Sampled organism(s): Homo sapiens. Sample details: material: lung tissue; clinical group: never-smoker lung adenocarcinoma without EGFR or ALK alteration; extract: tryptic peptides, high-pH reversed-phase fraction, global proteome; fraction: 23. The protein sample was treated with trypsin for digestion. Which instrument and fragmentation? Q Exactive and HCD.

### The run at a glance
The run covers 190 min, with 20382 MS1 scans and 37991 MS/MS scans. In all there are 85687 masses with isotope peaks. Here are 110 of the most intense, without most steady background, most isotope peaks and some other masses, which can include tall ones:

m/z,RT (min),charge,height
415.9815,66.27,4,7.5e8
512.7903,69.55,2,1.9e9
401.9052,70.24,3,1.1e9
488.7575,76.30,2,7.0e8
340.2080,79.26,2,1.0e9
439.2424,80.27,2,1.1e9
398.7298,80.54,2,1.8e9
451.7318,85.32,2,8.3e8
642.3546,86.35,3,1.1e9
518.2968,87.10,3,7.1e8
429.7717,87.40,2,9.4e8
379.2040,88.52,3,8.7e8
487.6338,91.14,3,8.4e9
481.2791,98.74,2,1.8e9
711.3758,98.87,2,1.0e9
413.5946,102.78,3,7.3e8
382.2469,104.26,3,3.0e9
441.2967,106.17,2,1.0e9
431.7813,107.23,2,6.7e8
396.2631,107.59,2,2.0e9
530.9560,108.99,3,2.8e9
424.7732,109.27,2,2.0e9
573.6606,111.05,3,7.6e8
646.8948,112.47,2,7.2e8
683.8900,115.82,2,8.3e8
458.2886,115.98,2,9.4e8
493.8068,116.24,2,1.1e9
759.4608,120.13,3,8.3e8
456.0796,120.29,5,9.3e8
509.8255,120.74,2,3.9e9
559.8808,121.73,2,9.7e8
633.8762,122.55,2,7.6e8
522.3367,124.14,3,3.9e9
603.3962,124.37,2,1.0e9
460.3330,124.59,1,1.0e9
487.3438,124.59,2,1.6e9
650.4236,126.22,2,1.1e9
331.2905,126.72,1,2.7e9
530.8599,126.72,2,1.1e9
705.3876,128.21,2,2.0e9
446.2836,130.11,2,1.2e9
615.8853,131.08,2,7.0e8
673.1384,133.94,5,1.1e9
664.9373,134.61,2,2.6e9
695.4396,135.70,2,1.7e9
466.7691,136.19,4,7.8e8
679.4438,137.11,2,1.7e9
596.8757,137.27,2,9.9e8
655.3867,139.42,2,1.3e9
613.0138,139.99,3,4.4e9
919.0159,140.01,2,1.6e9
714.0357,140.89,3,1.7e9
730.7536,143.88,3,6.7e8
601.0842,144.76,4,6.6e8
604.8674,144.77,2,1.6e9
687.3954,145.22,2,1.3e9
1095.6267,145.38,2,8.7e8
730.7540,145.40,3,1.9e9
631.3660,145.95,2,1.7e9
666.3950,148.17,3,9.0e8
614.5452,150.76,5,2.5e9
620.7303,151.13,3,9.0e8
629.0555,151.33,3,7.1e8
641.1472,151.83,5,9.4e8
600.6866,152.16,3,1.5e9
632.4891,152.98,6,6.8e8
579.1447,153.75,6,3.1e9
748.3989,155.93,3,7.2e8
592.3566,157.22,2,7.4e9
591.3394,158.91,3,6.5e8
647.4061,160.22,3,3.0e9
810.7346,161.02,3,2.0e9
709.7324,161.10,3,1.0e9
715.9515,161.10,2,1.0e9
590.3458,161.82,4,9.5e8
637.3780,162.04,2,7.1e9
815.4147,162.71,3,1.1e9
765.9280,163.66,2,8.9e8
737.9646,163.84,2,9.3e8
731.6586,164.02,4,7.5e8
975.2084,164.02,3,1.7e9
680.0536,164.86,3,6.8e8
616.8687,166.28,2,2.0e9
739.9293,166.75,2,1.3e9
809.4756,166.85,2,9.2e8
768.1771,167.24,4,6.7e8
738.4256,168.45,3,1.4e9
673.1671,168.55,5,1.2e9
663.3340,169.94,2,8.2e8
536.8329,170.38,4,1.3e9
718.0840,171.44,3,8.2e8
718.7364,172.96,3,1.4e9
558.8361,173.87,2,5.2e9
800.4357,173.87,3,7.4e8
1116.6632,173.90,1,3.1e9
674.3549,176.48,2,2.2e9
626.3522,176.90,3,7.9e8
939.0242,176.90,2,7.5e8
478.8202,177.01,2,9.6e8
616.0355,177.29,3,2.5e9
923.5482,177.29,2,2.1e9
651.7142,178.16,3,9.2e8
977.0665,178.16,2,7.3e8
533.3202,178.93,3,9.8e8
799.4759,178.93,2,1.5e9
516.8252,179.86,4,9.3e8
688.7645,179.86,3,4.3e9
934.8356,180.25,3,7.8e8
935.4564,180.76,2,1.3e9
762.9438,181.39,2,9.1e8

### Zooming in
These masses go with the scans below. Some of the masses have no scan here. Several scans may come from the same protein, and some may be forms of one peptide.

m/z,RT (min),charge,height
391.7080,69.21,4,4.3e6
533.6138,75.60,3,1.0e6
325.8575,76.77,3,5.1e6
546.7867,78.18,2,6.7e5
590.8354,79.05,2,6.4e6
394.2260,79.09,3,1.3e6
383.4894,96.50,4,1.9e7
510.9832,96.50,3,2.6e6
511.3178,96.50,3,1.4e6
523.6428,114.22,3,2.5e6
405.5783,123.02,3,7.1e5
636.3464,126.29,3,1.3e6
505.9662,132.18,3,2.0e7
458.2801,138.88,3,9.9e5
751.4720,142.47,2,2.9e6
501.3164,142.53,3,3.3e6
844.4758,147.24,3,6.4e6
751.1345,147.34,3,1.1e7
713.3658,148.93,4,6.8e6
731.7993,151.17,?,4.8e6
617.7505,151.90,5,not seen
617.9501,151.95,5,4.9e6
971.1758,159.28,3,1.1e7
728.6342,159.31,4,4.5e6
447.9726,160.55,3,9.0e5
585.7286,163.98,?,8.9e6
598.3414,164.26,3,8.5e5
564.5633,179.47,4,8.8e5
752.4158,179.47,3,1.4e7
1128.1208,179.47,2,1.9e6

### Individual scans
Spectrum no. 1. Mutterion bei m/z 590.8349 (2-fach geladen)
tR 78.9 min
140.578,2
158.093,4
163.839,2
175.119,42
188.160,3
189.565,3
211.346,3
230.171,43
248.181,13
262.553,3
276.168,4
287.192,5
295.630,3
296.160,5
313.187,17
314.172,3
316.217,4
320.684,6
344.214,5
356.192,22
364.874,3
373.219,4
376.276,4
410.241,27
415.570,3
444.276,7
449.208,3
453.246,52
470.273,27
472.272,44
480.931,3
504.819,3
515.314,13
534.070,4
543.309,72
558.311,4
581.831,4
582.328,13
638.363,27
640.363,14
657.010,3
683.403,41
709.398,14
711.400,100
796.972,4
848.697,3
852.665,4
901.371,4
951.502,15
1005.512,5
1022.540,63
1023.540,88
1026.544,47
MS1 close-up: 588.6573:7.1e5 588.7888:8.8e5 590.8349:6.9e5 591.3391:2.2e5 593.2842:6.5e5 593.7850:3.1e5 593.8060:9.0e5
ID: [+229.1629]-GGQAPAPPTR (prob. 0.99)
From: Scinderin (SCIN, Q9Y6U3)
Interpreted peaks: 158.093: y1-NH3 | 175.119: y1 | 230.171: tag ion | 276.168: y2 | 287.192: b1 | 296.160: int. PPT | 316.217: a2 | 344.214: b2 | 356.192: y3-NH3 | 373.219: y3 | 444.276: a3 | 453.246: y4-NH3 | 470.273: y4 | 472.272: b3 | 515.314: a4 | 543.309: b4 | 581.831: prec-H2O++ | 582.328: prec-NH3++ | 638.363: y6 | 640.363: b5 | 683.403: a6 | 709.398: y7 | 711.400: b6

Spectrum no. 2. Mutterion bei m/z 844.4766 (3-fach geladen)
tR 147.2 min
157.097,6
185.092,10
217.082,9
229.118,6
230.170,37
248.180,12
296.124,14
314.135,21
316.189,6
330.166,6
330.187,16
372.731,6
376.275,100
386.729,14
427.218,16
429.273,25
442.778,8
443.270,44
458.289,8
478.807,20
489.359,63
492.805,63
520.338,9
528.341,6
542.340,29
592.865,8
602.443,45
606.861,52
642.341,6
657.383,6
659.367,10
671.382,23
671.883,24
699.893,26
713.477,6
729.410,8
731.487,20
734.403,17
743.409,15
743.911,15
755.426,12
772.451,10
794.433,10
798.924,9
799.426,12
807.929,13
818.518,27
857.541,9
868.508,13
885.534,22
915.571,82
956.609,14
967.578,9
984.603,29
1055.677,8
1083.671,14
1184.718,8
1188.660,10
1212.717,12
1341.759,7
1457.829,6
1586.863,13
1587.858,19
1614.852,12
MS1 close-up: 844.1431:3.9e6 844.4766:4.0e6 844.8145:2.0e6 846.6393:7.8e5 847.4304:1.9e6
ID: [+229.1629]-GRSELIVVEEGSEPSELIK[+229.1629] via the M+2 peak (prob. 0.99)
From: Scinderin (SCIN, Q9Y6U3)
Interpreted peaks: 157.097: int. PS-CO | 185.092: int. PS | 217.082: int. SE | 229.118: int. VE | 230.170: tag ion | 296.124: int. SEP-H2O | 314.135: int. SEP | 330.166: int. SEL | 330.187: b4++ | 376.275: y1 | 386.729: b5++ | 427.218: int. PSEL | 443.270: b6++ | 458.289: y6++ | 489.359: y2 | 492.805: b7++ | 542.340: b8++ | 602.443: y3 | 606.861: b9++ | 642.341: b4-NH3 | 659.367: b4 | 671.382: b10++ | 671.883: b10++ M+1 | 699.893: b11++ | 713.477: y4-H2O | 731.487: y4 | 734.403: b12-H2O++ | 743.409: b12++ | 743.911: b12++ M+1 | 755.426: b5-NH3 | 772.451: b5 | 798.924: b13-H2O++ | 799.426: b13-H2O++ M+1 | 807.929: b13++ | 818.518: y5 | 857.541: a6 | 868.508: b6-NH3 | 885.534: b6 | 915.571: y6 | 956.609: a7 | 967.578: b7-NH3 | 984.603: b7 | 1055.677: a8 | 1083.671: b8 | 1184.718: a9 | 1188.660: y9 | 1212.717: b9 | 1341.759: b10 | 1586.863: a13 | 1587.858: a13 M+1 | 1614.852: b13

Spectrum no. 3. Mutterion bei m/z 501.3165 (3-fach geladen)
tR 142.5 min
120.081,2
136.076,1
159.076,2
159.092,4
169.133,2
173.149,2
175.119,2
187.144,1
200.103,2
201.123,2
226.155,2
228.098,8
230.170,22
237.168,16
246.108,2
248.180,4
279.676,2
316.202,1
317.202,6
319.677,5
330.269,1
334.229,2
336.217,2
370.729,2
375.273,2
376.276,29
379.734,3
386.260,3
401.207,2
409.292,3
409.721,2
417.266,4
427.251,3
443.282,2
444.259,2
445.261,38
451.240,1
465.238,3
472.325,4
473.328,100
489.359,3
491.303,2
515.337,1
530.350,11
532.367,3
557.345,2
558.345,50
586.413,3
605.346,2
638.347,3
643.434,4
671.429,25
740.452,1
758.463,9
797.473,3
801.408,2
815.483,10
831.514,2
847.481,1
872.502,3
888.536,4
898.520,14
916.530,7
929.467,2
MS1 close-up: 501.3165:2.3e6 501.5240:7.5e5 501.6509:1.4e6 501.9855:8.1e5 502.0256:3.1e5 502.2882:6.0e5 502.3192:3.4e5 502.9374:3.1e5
ID: [+229.1629]-SQILSGTLPK[+229.1629] (prob. 0.80); else [+229.1629]-SQLLSGTLPK[+229.1629] (prob. 0.15)
From: Dedicator of cytokinesis protein 5 (DOCK5, Q9H7D0) (or a close relative)
Interpreted peaks (first sequence): 159.076: int. GT | 201.123: int. LS | 228.098: int. SGT-H2O | 230.170: tag ion | 237.168: y2++ | 246.108: int. SGT | 317.202: b1 | 376.276: y1 | 417.266: a2 | 427.251: b2-H2O | 445.261: b2 | 473.328: y2 | 530.350: a3 | 558.345: b3 | 586.413: y3 | 643.434: a4 | 671.429: b4 | 740.452: b5-H2O | 758.463: b5 | 797.473: b6-H2O | 815.483: b6 | 831.514: y6 | 888.536: a7 | 898.520: b7-H2O | 916.530: b7

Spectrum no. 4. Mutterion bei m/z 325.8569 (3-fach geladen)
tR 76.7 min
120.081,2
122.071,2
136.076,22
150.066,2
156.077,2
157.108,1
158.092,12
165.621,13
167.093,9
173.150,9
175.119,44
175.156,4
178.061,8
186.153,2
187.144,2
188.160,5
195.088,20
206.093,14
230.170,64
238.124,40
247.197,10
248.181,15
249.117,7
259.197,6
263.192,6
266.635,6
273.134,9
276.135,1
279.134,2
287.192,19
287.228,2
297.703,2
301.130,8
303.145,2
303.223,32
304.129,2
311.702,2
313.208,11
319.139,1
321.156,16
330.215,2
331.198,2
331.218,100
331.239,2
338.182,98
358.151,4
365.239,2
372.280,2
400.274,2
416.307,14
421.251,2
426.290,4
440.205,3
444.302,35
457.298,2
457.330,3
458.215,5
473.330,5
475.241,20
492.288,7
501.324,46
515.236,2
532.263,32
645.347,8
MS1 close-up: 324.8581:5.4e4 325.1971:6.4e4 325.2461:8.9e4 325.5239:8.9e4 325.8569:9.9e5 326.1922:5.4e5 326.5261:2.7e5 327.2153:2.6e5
ID: not identified

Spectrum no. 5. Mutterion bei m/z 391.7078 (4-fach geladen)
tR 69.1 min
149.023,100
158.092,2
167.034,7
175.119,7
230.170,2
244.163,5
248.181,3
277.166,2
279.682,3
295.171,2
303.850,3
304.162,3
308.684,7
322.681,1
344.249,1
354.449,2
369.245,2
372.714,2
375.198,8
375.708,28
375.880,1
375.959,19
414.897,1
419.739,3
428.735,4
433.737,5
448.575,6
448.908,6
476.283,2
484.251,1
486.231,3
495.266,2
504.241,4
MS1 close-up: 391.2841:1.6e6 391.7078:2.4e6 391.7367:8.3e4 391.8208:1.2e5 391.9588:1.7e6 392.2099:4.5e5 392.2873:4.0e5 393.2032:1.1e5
ID: [+229.1629]-REEM[+15.9949]RLEAER (prob. 0.90)
From: Caldesmon (CALD1, Q05682)
Interpreted peaks: 158.092: y1-NH3 | 175.119: y1 | 230.170: tag ion | 304.162: y2 | 322.681: b3++ | 375.198: y3 | 375.708: prec-CH4SO++++ | 375.959: prec-CH4SO++++ M+1 | 486.231: y4-H2O | 504.241: y4

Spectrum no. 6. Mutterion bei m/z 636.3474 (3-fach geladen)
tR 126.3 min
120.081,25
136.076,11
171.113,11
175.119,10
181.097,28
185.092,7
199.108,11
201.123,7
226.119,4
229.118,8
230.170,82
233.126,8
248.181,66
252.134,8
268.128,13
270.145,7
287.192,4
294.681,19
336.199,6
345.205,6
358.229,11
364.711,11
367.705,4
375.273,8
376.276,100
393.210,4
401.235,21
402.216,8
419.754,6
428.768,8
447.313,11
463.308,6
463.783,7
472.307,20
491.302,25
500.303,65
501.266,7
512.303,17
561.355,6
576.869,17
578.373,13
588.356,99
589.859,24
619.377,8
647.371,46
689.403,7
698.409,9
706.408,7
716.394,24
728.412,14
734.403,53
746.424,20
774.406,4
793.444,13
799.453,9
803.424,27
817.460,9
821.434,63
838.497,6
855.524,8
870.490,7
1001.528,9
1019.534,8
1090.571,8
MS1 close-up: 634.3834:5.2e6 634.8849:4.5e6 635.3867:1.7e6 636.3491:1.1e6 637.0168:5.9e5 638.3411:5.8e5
ID: [+229.1629]-GNVFSSPTAAGTPN[+0.9840]K[+229.1629] (prob. 0.99)
From: Caldesmon (CALD1, Q05682)
Interpreted peaks: 120.081: imm. F | 171.113: int. PT-CO | 181.097: int. PT-H2O | 185.092: int. SP | 199.108: int. PT | 230.170: tag ion | 252.134: int. PTA-H2O | 270.145: int. PTA | 287.192: b1 | 294.681: y3++ | 336.199: y4-H2O++ | 345.205: y4++ | 364.711: y5-H2O++ | 376.276: y1 | 401.235: b2 | 472.307: a3 | 491.302: y2 | 500.303: b3 | 588.356: y3 | 619.377: a4 | 647.371: b4 | 689.403: y4 | 706.408: a5 | 716.394: b5-H2O | 728.412: y5-H2O | 734.403: b5 | 746.424: y5 | 793.444: a6 | 799.453: y6-H2O | 803.424: b6-H2O | 817.460: y6 | 821.434: b6 | 870.490: y7-H2O | 1001.528: b8-H2O | 1019.534: b8 | 1090.571: b9

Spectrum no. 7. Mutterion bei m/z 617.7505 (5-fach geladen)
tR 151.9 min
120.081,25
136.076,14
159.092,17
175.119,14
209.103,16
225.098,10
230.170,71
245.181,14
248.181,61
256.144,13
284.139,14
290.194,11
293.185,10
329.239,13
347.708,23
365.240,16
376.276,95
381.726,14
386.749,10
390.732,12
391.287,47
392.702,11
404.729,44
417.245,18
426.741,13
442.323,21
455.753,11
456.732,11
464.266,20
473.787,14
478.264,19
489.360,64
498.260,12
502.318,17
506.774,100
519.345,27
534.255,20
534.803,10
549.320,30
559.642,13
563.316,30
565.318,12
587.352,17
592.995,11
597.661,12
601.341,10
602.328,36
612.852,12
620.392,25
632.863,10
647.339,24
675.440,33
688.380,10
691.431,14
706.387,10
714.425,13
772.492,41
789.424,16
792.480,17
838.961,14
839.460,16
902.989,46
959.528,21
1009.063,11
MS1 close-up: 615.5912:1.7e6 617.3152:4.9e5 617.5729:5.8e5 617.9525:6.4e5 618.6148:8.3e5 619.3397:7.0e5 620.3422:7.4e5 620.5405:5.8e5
ID: [+229.1629]-SC[+57.0215]GLHQLLRGPEVQLVAHSPWLK[+229.1629] via the M+1 peak (prob. 0.99)
From: Complement C4-A (C4A, P0C0L4) (or a close relative)
Interpreted peaks: 159.092: imm. W | 230.170: tag ion | 245.181: y2++ | 376.276: y1 | 386.749: y4++ | 392.702: b5++ | 456.732: b6++ | 489.360: y2 | 534.255: b3 | 559.642: b13+++ | 602.328: b14+++ | 647.339: b4 | 675.440: y3 | 772.492: y4 | 789.424: b12++ | 838.961: b13++ | 839.460: b13++ M+1 | 902.989: b14++ | 959.528: b15++ | 1009.063: b16++

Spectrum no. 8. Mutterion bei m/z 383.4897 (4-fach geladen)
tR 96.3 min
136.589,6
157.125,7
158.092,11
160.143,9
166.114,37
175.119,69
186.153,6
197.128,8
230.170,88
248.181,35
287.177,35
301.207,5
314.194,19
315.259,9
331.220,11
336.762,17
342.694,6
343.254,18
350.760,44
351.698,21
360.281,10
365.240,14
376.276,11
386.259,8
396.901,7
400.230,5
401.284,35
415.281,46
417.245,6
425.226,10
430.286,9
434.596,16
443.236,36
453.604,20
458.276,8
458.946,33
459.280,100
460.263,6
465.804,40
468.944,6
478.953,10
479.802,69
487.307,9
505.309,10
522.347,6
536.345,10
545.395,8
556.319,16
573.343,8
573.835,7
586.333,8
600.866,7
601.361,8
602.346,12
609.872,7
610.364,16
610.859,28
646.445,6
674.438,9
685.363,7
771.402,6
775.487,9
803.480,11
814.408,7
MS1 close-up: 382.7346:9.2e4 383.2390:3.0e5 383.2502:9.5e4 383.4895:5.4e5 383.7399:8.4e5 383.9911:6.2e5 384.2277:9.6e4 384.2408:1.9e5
ID: [+229.1629]-LK[+229.1629]EEIERR (prob. 0.99)
From: Caldesmon (CALD1, Q05682)
Interpreted peaks: 158.092: y1-NH3 | 166.114: y2++ | 175.119: y1 | 230.170: tag ion | 287.177: y4++ | 314.194: y2-NH3 | 315.259: a1 | 331.220: y2 | 342.694: y5-H2O++ | 343.254: b1 | 350.760: b2++ | 351.698: y5++ | 396.901: y7+++ | 415.281: b3++ | 443.236: y3-NH3 | 460.263: y3 | 479.802: b4++ | 487.307: int. K[+229.1629]E | 536.345: b5++ | 556.319: y4-NH3 | 573.343: y4 | 586.333: y7-NH3++ | 600.866: b6++ | 685.363: y5-NH3 | 814.408: y6-NH3

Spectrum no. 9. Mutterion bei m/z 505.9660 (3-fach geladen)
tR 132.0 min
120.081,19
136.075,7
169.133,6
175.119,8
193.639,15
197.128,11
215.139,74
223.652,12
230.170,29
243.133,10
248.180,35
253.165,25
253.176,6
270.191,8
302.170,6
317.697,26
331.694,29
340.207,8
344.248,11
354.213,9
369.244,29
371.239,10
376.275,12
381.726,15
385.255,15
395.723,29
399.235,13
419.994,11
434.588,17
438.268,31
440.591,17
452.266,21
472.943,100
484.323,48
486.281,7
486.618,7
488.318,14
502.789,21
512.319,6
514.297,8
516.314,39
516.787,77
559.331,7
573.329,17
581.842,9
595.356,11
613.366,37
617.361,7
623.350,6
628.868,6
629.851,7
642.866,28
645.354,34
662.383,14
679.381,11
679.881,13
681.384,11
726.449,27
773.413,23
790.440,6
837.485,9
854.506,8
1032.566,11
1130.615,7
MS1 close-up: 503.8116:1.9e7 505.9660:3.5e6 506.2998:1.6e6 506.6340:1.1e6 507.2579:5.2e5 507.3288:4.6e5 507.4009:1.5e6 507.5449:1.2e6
ID: [+229.1629]-RFEQLELRPV (prob. 0.99)
From: Complement C4-A (C4A, P0C0L4) (or a close relative)
Interpreted peaks: 120.081: imm. F | 193.639: b1++ | 197.128: y2-H2O | 215.139: y2 | 230.170: tag ion | 243.133: int. LE | 270.191: int. LR | 331.694: b3++ | 354.213: y3-NH3 | 371.239: y3 | 395.723: b4++ | 399.235: int. ELR | 452.266: b5++ | 484.323: y4 | 512.319: int. LELR | 516.314: b2-NH3 | 516.787: b6++ | 573.329: b7++ | 595.356: y5-H2O | 613.366: y5 | 642.866: b8-NH3++ | 645.354: b3-NH3 | 662.383: b3 | 726.449: y6 | 773.413: b4-NH3 | 790.440: b4 | 837.485: y7-NH3 | 854.506: y7 | 1032.566: b6 | 1130.615: y9

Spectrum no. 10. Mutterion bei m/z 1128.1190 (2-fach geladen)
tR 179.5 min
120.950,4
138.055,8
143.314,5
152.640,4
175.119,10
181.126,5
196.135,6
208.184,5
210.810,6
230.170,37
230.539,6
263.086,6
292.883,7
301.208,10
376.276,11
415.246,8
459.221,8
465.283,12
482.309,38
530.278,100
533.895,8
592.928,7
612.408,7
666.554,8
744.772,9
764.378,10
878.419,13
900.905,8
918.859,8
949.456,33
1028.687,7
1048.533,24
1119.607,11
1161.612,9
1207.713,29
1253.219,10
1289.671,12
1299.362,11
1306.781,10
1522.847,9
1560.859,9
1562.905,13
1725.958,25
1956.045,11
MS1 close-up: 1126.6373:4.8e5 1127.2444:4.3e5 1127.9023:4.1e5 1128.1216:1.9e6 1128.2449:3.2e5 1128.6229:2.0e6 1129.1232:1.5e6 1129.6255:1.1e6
ID: [+229.1629]-ANDYANAVLQALSNVPPLR (prob. 0.99)
From: Ubiquitin carboxyl-terminal hydrolase 39 (USP39, Q53GS9)
Interpreted peaks: 175.119: y1 | 230.170: tag ion | 301.208: b1 | 415.246: b2 | 465.283: y4-NH3 | 482.309: y4 | 530.278: b3 | 764.378: b5 | 878.419: b6 | 949.456: b7 | 1048.533: b8 | 1119.607: prec-NH3++ | 1161.612: b9 | 1207.713: y11 | 1289.671: b10 | 1306.781: y12 | 1562.905: y15 | 1725.958: y16

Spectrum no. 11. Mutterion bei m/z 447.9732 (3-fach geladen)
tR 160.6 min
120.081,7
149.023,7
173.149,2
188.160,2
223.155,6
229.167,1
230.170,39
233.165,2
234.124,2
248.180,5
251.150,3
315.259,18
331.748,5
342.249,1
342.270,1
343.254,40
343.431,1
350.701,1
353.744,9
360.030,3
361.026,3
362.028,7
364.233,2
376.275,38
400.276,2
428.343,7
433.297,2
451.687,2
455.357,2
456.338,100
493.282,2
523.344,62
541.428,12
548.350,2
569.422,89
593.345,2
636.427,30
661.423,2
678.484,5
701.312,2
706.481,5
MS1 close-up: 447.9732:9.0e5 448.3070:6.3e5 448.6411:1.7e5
ID: [+229.1629]-ILLHLFK[+229.1629] (prob. 0.99)
From: Mediator of RNA polymerase II transcription subunit 12 (MED12, Q93074)
Interpreted peaks: 120.081: imm. F | 223.155: int. LH-CO | 230.170: tag ion | 251.150: int. LH | 315.259: a1 | 343.254: b1 | 353.744: b4++ | 364.233: int. LLH | 376.275: y1 | 428.343: a2 | 456.338: b2 | 523.344: y2 | 541.428: a3 | 569.422: b3 | 636.427: y3 | 678.484: a4 | 706.481: b4

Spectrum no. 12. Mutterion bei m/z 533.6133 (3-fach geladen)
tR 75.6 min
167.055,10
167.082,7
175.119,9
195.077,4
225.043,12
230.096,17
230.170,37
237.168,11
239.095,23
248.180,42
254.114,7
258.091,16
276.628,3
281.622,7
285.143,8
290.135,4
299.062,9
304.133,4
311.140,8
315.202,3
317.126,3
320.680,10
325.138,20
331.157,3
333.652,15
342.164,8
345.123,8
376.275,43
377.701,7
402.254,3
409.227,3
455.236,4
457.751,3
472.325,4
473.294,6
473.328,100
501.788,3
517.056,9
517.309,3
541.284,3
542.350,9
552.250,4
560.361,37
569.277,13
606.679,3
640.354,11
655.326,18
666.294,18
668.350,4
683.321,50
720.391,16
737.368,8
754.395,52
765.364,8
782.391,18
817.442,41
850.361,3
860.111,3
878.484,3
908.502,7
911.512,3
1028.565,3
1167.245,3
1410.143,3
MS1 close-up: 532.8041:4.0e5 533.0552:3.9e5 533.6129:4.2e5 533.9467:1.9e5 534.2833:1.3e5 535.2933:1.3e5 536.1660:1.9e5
ID: NPSRNNVPC[+57.0215]SPK[+229.1629] (prob. 0.99)
From: Complement C4-A (C4A, P0C0L4) (or a close relative)
Interpreted peaks: 195.077: b2-NH3 | 230.096: int. PC[+57.0215]-CO | 230.170: tag ion | 237.168: y2++ | 258.091: int. PC[+57.0215] | 276.628: b5-NH3++ | 285.143: b5++ | 333.652: b6-NH3++ | 342.164: b6++ | 345.123: int. PC[+57.0215]S | 376.275: y1 | 409.227: y5++ | 455.236: b4 | 473.328: y2 | 541.284: a5 | 542.350: y3-H2O | 552.250: b5-NH3 | 560.361: y3 | 569.277: b5 | 655.326: a6 | 666.294: b6-NH3 | 668.350: int. PSRNNV | 683.321: b6 | 720.391: y4 | 754.395: a7 | 765.364: b7-NH3 | 782.391: b7 | 817.442: y5

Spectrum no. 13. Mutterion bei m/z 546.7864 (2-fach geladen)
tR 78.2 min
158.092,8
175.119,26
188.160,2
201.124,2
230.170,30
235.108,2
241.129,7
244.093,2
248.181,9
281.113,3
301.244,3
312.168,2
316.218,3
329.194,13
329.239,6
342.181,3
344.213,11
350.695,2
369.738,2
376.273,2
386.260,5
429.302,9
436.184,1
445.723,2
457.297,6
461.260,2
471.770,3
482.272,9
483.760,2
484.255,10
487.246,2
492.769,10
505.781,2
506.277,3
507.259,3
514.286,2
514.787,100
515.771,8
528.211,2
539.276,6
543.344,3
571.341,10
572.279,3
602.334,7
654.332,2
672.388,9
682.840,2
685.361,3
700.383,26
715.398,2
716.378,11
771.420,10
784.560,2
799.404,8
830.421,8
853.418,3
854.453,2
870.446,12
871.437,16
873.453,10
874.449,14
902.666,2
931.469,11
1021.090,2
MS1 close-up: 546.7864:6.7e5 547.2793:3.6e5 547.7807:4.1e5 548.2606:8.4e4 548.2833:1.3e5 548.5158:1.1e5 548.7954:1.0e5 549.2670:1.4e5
ID: [+229.1629]-NINEAM[+15.9949]R (prob. 0.98)
From: Ras-related protein Rab-7L1 (RAB29, O14966)
Interpreted peaks: 158.092: y1-NH3 | 175.119: y1 | 230.170: tag ion | 316.218: a1 | 329.194: y3-CH4SO | 344.213: b1 | 429.302: a2 | 457.297: b2 | 514.787: prec-CH4SO++ | 543.344: a3 | 571.341: b3 | 572.279: y5-CH4SO | 672.388: a4 | 685.361: y6-CH4SO | 700.383: b4 | 771.420: b5 | 854.453: b6-CH4SO

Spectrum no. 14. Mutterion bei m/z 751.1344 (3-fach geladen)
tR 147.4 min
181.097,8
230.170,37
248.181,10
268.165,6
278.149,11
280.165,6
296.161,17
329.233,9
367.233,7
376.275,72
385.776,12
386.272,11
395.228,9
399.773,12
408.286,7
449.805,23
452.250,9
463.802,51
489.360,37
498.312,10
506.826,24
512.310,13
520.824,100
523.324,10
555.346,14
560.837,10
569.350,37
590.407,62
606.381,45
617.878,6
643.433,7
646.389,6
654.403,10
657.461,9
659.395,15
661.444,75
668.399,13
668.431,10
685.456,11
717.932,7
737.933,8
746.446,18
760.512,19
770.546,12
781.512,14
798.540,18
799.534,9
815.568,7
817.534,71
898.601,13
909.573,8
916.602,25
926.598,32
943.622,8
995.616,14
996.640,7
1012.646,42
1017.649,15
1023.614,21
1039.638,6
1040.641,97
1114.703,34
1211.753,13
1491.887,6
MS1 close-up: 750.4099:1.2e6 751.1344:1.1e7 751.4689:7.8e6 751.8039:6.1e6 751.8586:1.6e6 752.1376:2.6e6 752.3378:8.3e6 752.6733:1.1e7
ID: [+229.1629]-RVSLLQNPPTVGVATLK[+229.1629] (prob. 0.99)
From: V-set and immunoglobulin domain-containing protein 2 (VSIG2, Q96IQ7)
Interpreted peaks: 230.170: tag ion | 278.149: int. PPT-H2O | 296.161: int. PPT | 376.275: y1 | 386.272: b1 | 395.228: int. PPTV | 399.773: b5++ | 452.250: int. PPTVG | 463.802: b6++ | 489.360: y2 | 512.310: b7-NH3++ | 520.824: b7++ | 555.346: b3-NH3 | 560.837: b8-NH3++ | 569.350: b8++ | 590.407: y3 | 606.381: y10++ | 617.878: b9++ | 643.433: y4-H2O | 654.403: y11-H2O++ | 657.461: a4 | 659.395: b10-H2O++ | 661.444: y4 | 668.399: b10++ | 668.431: b4-NH3 | 685.456: b4 | 717.932: b11++ | 737.933: b12-NH3++ | 746.446: b12++ | 760.512: y5 | 770.546: a5 | 781.512: b5-NH3 | 798.540: b5 | 817.534: y6 | 898.601: a6 | 909.573: b6-NH3 | 916.602: y7 | 926.598: b6 | 1012.646: a7 | 1017.649: y8 | 1023.614: b7-NH3 | 1040.641: b7 | 1114.703: y9 | 1211.753: y10 | 1491.887: b12

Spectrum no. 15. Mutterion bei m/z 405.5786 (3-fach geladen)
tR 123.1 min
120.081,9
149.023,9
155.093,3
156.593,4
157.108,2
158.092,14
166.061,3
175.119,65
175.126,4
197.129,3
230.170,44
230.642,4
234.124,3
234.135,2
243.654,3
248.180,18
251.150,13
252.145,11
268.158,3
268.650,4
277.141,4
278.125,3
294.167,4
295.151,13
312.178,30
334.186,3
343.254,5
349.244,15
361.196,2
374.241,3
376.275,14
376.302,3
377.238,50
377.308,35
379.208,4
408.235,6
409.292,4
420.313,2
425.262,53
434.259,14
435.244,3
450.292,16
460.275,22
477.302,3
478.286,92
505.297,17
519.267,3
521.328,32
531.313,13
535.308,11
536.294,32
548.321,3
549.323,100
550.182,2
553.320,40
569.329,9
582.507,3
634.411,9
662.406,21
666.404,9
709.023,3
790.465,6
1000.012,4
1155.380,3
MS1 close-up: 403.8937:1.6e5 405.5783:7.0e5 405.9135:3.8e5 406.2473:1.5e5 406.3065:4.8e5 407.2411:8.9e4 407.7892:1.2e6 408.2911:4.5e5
ID: [+229.1629]-FTALQLHR (prob. 0.99)
From: Dolichyl-diphosphooligosaccharide--protein glycosyltransferase subunit MAGT1 (MAGT1, Q9H0U3)
Interpreted peaks: 120.081: imm. F | 156.593: y2++ | 157.108: y1-H2O | 158.092: y1-NH3 | 175.119: y1 | 230.170: tag ion | 251.150: int. LH | 268.650: y4-NH3++ | 294.167: y2-H2O | 295.151: y2-NH3 | 312.178: y2 | 349.244: a1 | 377.238: b1 | 379.208: int. QLH | 408.235: y3-NH3 | 425.262: y3 | 450.292: a2 | 460.275: b2-H2O | 478.286: b2 | 521.328: a3 | 531.313: b3-H2O | 535.308: y4-H2O | 536.294: y4-NH3 | 549.323: b3 | 553.320: y4 | 634.411: a4 | 662.406: b4 | 666.404: y5 | 790.465: b5

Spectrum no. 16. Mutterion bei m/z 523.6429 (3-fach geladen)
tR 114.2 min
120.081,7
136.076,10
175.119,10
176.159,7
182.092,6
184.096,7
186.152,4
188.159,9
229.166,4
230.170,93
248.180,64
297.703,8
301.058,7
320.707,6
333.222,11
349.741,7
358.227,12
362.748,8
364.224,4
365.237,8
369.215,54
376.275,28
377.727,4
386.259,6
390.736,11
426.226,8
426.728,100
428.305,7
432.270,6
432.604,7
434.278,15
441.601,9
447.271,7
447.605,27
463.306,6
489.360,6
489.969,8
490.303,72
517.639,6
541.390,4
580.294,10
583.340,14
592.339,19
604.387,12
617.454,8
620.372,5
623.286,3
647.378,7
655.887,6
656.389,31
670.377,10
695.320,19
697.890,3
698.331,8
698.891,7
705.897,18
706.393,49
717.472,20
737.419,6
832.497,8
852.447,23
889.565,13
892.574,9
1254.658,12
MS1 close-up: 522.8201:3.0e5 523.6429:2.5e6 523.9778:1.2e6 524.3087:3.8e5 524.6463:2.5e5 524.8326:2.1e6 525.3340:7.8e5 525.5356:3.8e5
ID: [+229.1629]-TFNYPLDLK[+229.1629] (prob. 0.65)
From: Zinc finger protein 791 (ZNF791, Q3KP31), if the peptide is right
Interpreted peaks: 120.081: imm. F | 136.076: imm. Y | 230.170: tag ion | 376.275: y1 | 489.360: y2 | 517.639: prec-H2O+++ | 604.387: y3 | 717.472: y4 | 852.447: b5

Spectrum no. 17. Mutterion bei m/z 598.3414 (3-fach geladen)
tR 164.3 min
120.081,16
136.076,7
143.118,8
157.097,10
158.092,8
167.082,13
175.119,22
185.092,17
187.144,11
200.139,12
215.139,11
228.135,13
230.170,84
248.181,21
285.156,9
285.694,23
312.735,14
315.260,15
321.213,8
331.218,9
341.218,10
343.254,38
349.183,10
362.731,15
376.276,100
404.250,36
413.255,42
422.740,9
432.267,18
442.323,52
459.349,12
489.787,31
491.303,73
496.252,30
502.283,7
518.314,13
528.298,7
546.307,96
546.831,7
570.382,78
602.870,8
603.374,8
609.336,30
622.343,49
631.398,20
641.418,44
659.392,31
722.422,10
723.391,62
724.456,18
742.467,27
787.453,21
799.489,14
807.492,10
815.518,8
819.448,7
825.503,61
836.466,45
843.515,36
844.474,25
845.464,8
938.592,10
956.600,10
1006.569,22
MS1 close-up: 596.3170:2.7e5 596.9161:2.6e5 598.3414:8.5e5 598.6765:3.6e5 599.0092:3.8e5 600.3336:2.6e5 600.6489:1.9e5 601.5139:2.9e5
ID: [+229.1629]-TTNIQGINLLFSSR (prob. 0.99)
From: Complement C4-A (C4A, P0C0L4) (or a close relative)
Interpreted peaks: 120.081: imm. F | 158.092: y1-NH3 | 175.119: y1 | 230.170: tag ion | 285.156: int. GIN | 331.218: b1 | 341.218: int. INL | 349.183: y3 | 432.267: b2 | 496.252: y4 | 518.314: a3 | 528.298: b3-H2O | 546.307: b3 | 609.336: y5 | 631.398: a4 | 659.392: b4 | 722.422: y6 | 723.391: y13-NH3++ | 787.453: b5 | 836.466: y7 | 844.474: b6 | 1006.569: y9

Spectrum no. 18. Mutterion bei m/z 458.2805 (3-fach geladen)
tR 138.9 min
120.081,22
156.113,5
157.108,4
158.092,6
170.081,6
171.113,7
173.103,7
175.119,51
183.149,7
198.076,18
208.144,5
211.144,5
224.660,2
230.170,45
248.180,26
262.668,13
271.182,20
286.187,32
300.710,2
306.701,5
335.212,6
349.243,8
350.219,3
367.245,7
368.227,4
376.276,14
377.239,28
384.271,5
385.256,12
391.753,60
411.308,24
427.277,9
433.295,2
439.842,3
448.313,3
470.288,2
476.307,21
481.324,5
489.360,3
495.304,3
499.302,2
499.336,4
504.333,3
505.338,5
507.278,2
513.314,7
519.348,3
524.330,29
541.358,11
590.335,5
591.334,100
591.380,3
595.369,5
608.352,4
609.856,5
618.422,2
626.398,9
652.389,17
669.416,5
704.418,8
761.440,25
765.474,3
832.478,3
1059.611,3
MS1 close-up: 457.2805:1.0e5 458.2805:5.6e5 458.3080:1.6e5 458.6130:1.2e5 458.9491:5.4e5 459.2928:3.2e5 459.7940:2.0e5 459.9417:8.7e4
ID: [+229.1629]-FVDLGAPLRR (prob. 0.99)
From: Isoform 3 of Neurabin-1 (PPP1R9A, Q9ULJ8-3) (or a close relative)
Interpreted peaks: 120.081: imm. F | 157.108: y1-H2O | 158.092: y1-NH3 | 171.113: int. LG | 175.119: y1 | 183.149: int. PL-CO | 211.144: int. PL | 230.170: tag ion | 262.668: y4-NH3++ | 271.182: y4++ | 306.701: y5++ | 335.212: y6++ | 349.243: a1 | 367.245: int. PLR | 377.239: b1 | 391.753: y7++ | 427.277: y3-NH3 | 448.313: a2 | 476.307: b2 | 524.330: y4-NH3 | 541.358: y4 | 591.334: b3 | 595.369: y5-NH3 | 652.389: y6-NH3 | 669.416: y6 | 704.418: b4 | 761.440: b5 | 765.474: y7-NH3 | 832.478: b6

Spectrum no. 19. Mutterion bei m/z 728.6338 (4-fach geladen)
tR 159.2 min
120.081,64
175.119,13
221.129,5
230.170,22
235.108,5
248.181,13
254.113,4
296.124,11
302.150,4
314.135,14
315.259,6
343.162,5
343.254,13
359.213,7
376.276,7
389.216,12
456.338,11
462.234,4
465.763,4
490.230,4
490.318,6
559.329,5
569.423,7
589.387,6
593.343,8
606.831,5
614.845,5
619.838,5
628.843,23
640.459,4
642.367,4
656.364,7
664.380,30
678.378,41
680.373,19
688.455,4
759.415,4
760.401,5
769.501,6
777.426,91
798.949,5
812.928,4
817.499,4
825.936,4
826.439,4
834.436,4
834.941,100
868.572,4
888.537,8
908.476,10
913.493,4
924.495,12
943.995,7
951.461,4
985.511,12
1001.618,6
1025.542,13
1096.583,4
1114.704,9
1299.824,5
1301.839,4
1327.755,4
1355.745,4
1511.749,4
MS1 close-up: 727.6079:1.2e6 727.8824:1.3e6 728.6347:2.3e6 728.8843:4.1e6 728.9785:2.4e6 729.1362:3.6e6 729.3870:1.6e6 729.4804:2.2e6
ID: [+229.1629]-ETVSQRPGATVPTDFATFPSSAFLR (prob. 0.99)
From: Dynactin subunit 1 (DCTN1, Q14203)
Interpreted peaks: 120.081: imm. F | 175.119: y1 | 230.170: tag ion | 296.124: int. PTD-H2O | 314.135: int. PTD | 343.162: int. PSSA | 359.213: b1 | 389.216: y7++ | 465.763: b6++ | 490.230: int. PSSAF | 559.329: b3 | 593.343: y5 | 619.838: b10-H2O++ | 628.843: b10++ | 678.378: b11++ | 680.373: y6 | 759.415: y7-H2O | 760.401: y7-NH3 | 777.426: y7 | 825.936: b14-H2O++ | 826.439: b14-H2O++ M+1 | 834.941: b14++ | 908.476: b15++ | 913.493: b6-NH3 | 924.495: y8 | 943.995: b16++ | 985.511: b17-H2O++ | 1025.542: y9 | 1096.583: y10 | 1327.755: a11 | 1355.745: b11
Likely co-fragmented peptide: [+229.1629]-IIIAEVVNK[+229.1629], charge 2, m/z 728.98; its peaks: 376.276: y1 | 456.338: b2 | 490.318: y2 | 569.423: b3 | 589.387: y3 | 640.459: b4 | 688.455: y4 | 769.501: b5 | 817.499: y5 | 868.572: b6 | 888.537: y6 | 1001.618: y7 | 1114.704: y8

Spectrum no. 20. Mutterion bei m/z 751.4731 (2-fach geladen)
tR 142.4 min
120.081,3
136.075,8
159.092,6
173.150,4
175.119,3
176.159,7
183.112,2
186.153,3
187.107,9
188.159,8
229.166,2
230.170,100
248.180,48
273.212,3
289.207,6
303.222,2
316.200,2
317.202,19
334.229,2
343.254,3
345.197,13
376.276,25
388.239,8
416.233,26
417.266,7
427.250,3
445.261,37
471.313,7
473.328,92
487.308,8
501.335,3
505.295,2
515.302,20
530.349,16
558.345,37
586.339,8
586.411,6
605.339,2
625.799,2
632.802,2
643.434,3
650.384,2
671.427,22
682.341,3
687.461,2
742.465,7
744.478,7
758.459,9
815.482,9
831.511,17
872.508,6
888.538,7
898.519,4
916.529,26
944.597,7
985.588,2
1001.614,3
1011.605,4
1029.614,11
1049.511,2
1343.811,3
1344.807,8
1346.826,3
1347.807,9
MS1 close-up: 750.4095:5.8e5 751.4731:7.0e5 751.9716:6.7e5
ID: [+229.1629]-SQILSGTLPK[+229.1629] (prob. 0.80); else [+229.1629]-SQLLSGTLPK[+229.1629] (prob. 0.15)
From: Dedicator of cytokinesis protein 5 (DOCK5, Q9H7D0) (or a close relative)
Interpreted peaks (first sequence): 230.170: tag ion | 289.207: a1 | 317.202: b1 | 376.276: y1 | 417.266: a2 | 427.250: b2-H2O | 445.261: b2 | 473.328: y2 | 530.349: a3 | 558.345: b3 | 586.411: y3 | 643.434: a4 | 671.427: b4 | 687.461: y4 | 742.465: prec-H2O++ | 744.478: y5 | 758.459: b5 | 815.482: b6 | 831.511: y6 | 888.538: a7 | 898.519: b7-H2O | 916.529: b7 | 944.597: y7 | 1001.614: a8 | 1011.605: b8-H2O | 1029.614: b8

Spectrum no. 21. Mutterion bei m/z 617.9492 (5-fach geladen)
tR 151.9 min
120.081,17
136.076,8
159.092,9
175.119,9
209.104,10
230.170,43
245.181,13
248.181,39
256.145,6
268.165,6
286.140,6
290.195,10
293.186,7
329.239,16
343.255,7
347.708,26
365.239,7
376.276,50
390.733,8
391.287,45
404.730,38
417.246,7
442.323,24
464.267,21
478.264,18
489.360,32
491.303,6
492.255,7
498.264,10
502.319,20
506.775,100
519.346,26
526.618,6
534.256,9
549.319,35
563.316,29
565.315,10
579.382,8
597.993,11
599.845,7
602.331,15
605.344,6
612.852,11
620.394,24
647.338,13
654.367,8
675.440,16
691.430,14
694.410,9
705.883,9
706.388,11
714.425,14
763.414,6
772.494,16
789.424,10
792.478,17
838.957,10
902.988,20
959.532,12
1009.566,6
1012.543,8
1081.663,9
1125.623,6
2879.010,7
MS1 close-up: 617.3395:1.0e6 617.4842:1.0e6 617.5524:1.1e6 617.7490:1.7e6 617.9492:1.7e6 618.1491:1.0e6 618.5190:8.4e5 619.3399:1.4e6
ID: [+229.1629]-SC[+57.0215]GLHQLLRGPEVQLVAHSPWLK[+229.1629] via the M+2 peak (prob. 0.90)
From: Complement C4-A (C4A, P0C0L4) (or a close relative)
Interpreted peaks: 159.092: imm. W | 230.170: tag ion | 245.181: y2++ | 376.276: y1 | 489.360: y2 | 526.618: b12+++ | 534.256: b3 | 602.331: b14+++ | 647.338: b4 | 675.440: y3 | 772.494: y4 | 789.424: b12++ | 838.957: b13++ | 902.988: b14++ | 959.532: b15++

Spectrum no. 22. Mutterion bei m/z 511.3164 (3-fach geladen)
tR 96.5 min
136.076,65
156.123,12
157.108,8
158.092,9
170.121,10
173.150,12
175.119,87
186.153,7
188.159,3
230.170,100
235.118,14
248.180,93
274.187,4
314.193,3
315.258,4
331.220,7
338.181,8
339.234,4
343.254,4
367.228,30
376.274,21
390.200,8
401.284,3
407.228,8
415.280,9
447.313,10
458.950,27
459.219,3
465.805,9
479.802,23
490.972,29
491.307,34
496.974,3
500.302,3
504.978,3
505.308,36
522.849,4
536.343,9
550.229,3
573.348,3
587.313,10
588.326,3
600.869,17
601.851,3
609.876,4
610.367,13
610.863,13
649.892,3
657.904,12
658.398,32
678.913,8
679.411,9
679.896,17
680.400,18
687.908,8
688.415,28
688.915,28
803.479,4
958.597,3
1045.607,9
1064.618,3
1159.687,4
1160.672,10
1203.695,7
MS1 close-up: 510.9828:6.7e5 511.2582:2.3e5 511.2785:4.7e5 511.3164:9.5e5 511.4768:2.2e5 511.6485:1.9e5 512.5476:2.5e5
ID: [+229.1629]-LK[+229.1629]EEIERR via the M+1 peak (prob. 0.99)
From: Caldesmon (CALD1, Q05682)
Interpreted peaks: 157.108: y1-H2O | 158.092: y1-NH3 | 175.119: y1 | 230.170: tag ion | 314.193: y2-NH3 | 315.258: a1 | 331.220: y2 | 343.254: b1 | 415.280: b3++ | 479.802: b4++ | 504.978: prec-H2O+++ | 505.308: prec-NH3+++ | 536.343: b5++ | 573.348: y4 | 600.869: b6++ | 678.913: b7++ | 679.411: b7++ M+1 | 958.597: b4

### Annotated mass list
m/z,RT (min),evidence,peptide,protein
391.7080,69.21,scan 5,[+229.1629]-REEM[+15.9949]RLEAER,CALD1
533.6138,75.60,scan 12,NPSRNNVPC[+57.0215]SPK[+229.1629],C4A (or a close relative)
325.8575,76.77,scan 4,no label,-
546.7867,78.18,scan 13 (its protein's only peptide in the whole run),[+229.1629]-NINEAM[+15.9949]R,RAB29 (rests on one peptide)
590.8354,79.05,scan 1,[+229.1629]-GGQAPAPPTR,SCIN
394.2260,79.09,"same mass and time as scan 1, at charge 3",[+229.1629]-GGQAPAPPTR,SCIN
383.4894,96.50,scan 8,[+229.1629]-LK[+229.1629]EEIERR,CALD1
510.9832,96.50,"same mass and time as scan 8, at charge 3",[+229.1629]-LK[+229.1629]EEIERR,CALD1
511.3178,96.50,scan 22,[+229.1629]-LK[+229.1629]EEIERR via the M+1 peak,CALD1
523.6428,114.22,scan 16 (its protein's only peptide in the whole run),[+229.1629]-TFNYPLDLK[+229.1629] (uncertain),"ZNF791, if the peptide is right (rests on one peptide)"
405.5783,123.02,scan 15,[+229.1629]-FTALQLHR,MAGT1
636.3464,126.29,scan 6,[+229.1629]-GNVFSSPTAAGTPN[+0.9840]K[+229.1629],CALD1
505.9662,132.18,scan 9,[+229.1629]-RFEQLELRPV,C4A (or a close relative)
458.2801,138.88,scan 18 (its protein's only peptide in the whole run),[+229.1629]-FVDLGAPLRR,PPP1R9A (or a close relative) (rests on one peptide)
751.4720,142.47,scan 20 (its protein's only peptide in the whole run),[+229.1629]-SQILSGTLPK[+229.1629] (I or L uncertain),DOCK5 (or a close relative) (rests on one peptide)
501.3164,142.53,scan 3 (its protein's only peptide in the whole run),[+229.1629]-SQILSGTLPK[+229.1629] (I or L uncertain),DOCK5 (or a close relative) (rests on one peptide)
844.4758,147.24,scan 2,[+229.1629]-GRSELIVVEEGSEPSELIK[+229.1629] via the M+2 peak,SCIN
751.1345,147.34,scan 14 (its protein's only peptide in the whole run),[+229.1629]-RVSLLQNPPTVGVATLK[+229.1629],VSIG2 (rests on one peptide)
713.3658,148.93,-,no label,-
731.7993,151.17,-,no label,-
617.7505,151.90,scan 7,[+229.1629]-SC[+57.0215]GLHQLLRGPEVQLVAHSPWLK[+229.1629] via the M+1 peak,C4A (or a close relative)
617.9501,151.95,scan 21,[+229.1629]-SC[+57.0215]GLHQLLRGPEVQLVAHSPWLK[+229.1629] via the M+2 peak,C4A (or a close relative)
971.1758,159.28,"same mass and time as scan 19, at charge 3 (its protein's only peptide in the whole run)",[+229.1629]-ETVSQRPGATVPTDFATFPSSAFLR,DCTN1 (rests on one peptide)
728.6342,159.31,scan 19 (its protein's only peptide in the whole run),[+229.1629]-ETVSQRPGATVPTDFATFPSSAFLR,DCTN1 (rests on one peptide)
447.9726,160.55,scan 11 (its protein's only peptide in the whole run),[+229.1629]-ILLHLFK[+229.1629],MED12 (rests on one peptide)
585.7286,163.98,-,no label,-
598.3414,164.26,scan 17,[+229.1629]-TTNIQGINLLFSSR,C4A (or a close relative)
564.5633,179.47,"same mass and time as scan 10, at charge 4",[+229.1629]-ANDYANAVLQALSNVPPLR,USP39
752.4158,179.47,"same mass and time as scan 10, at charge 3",[+229.1629]-ANDYANAVLQALSNVPPLR,USP39
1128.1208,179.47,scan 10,[+229.1629]-ANDYANAVLQALSNVPPLR,USP39

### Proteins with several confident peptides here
- Scans 1 and 2: 2 peptides of Scinderin (SCIN, Q9Y6U3). These scans cover residues 204-222 and 502-511 of its 715 residues.
- Scans 5, 6, 8 and 22: 3 peptides of Caldesmon (CALD1, Q05682). These scans cover residues 15-24, 604-611 and 719-733 of its 793 residues.
- Scans 7, 9, 12, 17 and 21: 4 peptides of Complement C4-A (C4A, P0C0L4). These scans cover residues 60-71, 96-118, 124-137 and 845-854 of its 1744 residues. Each could also come from a close relative.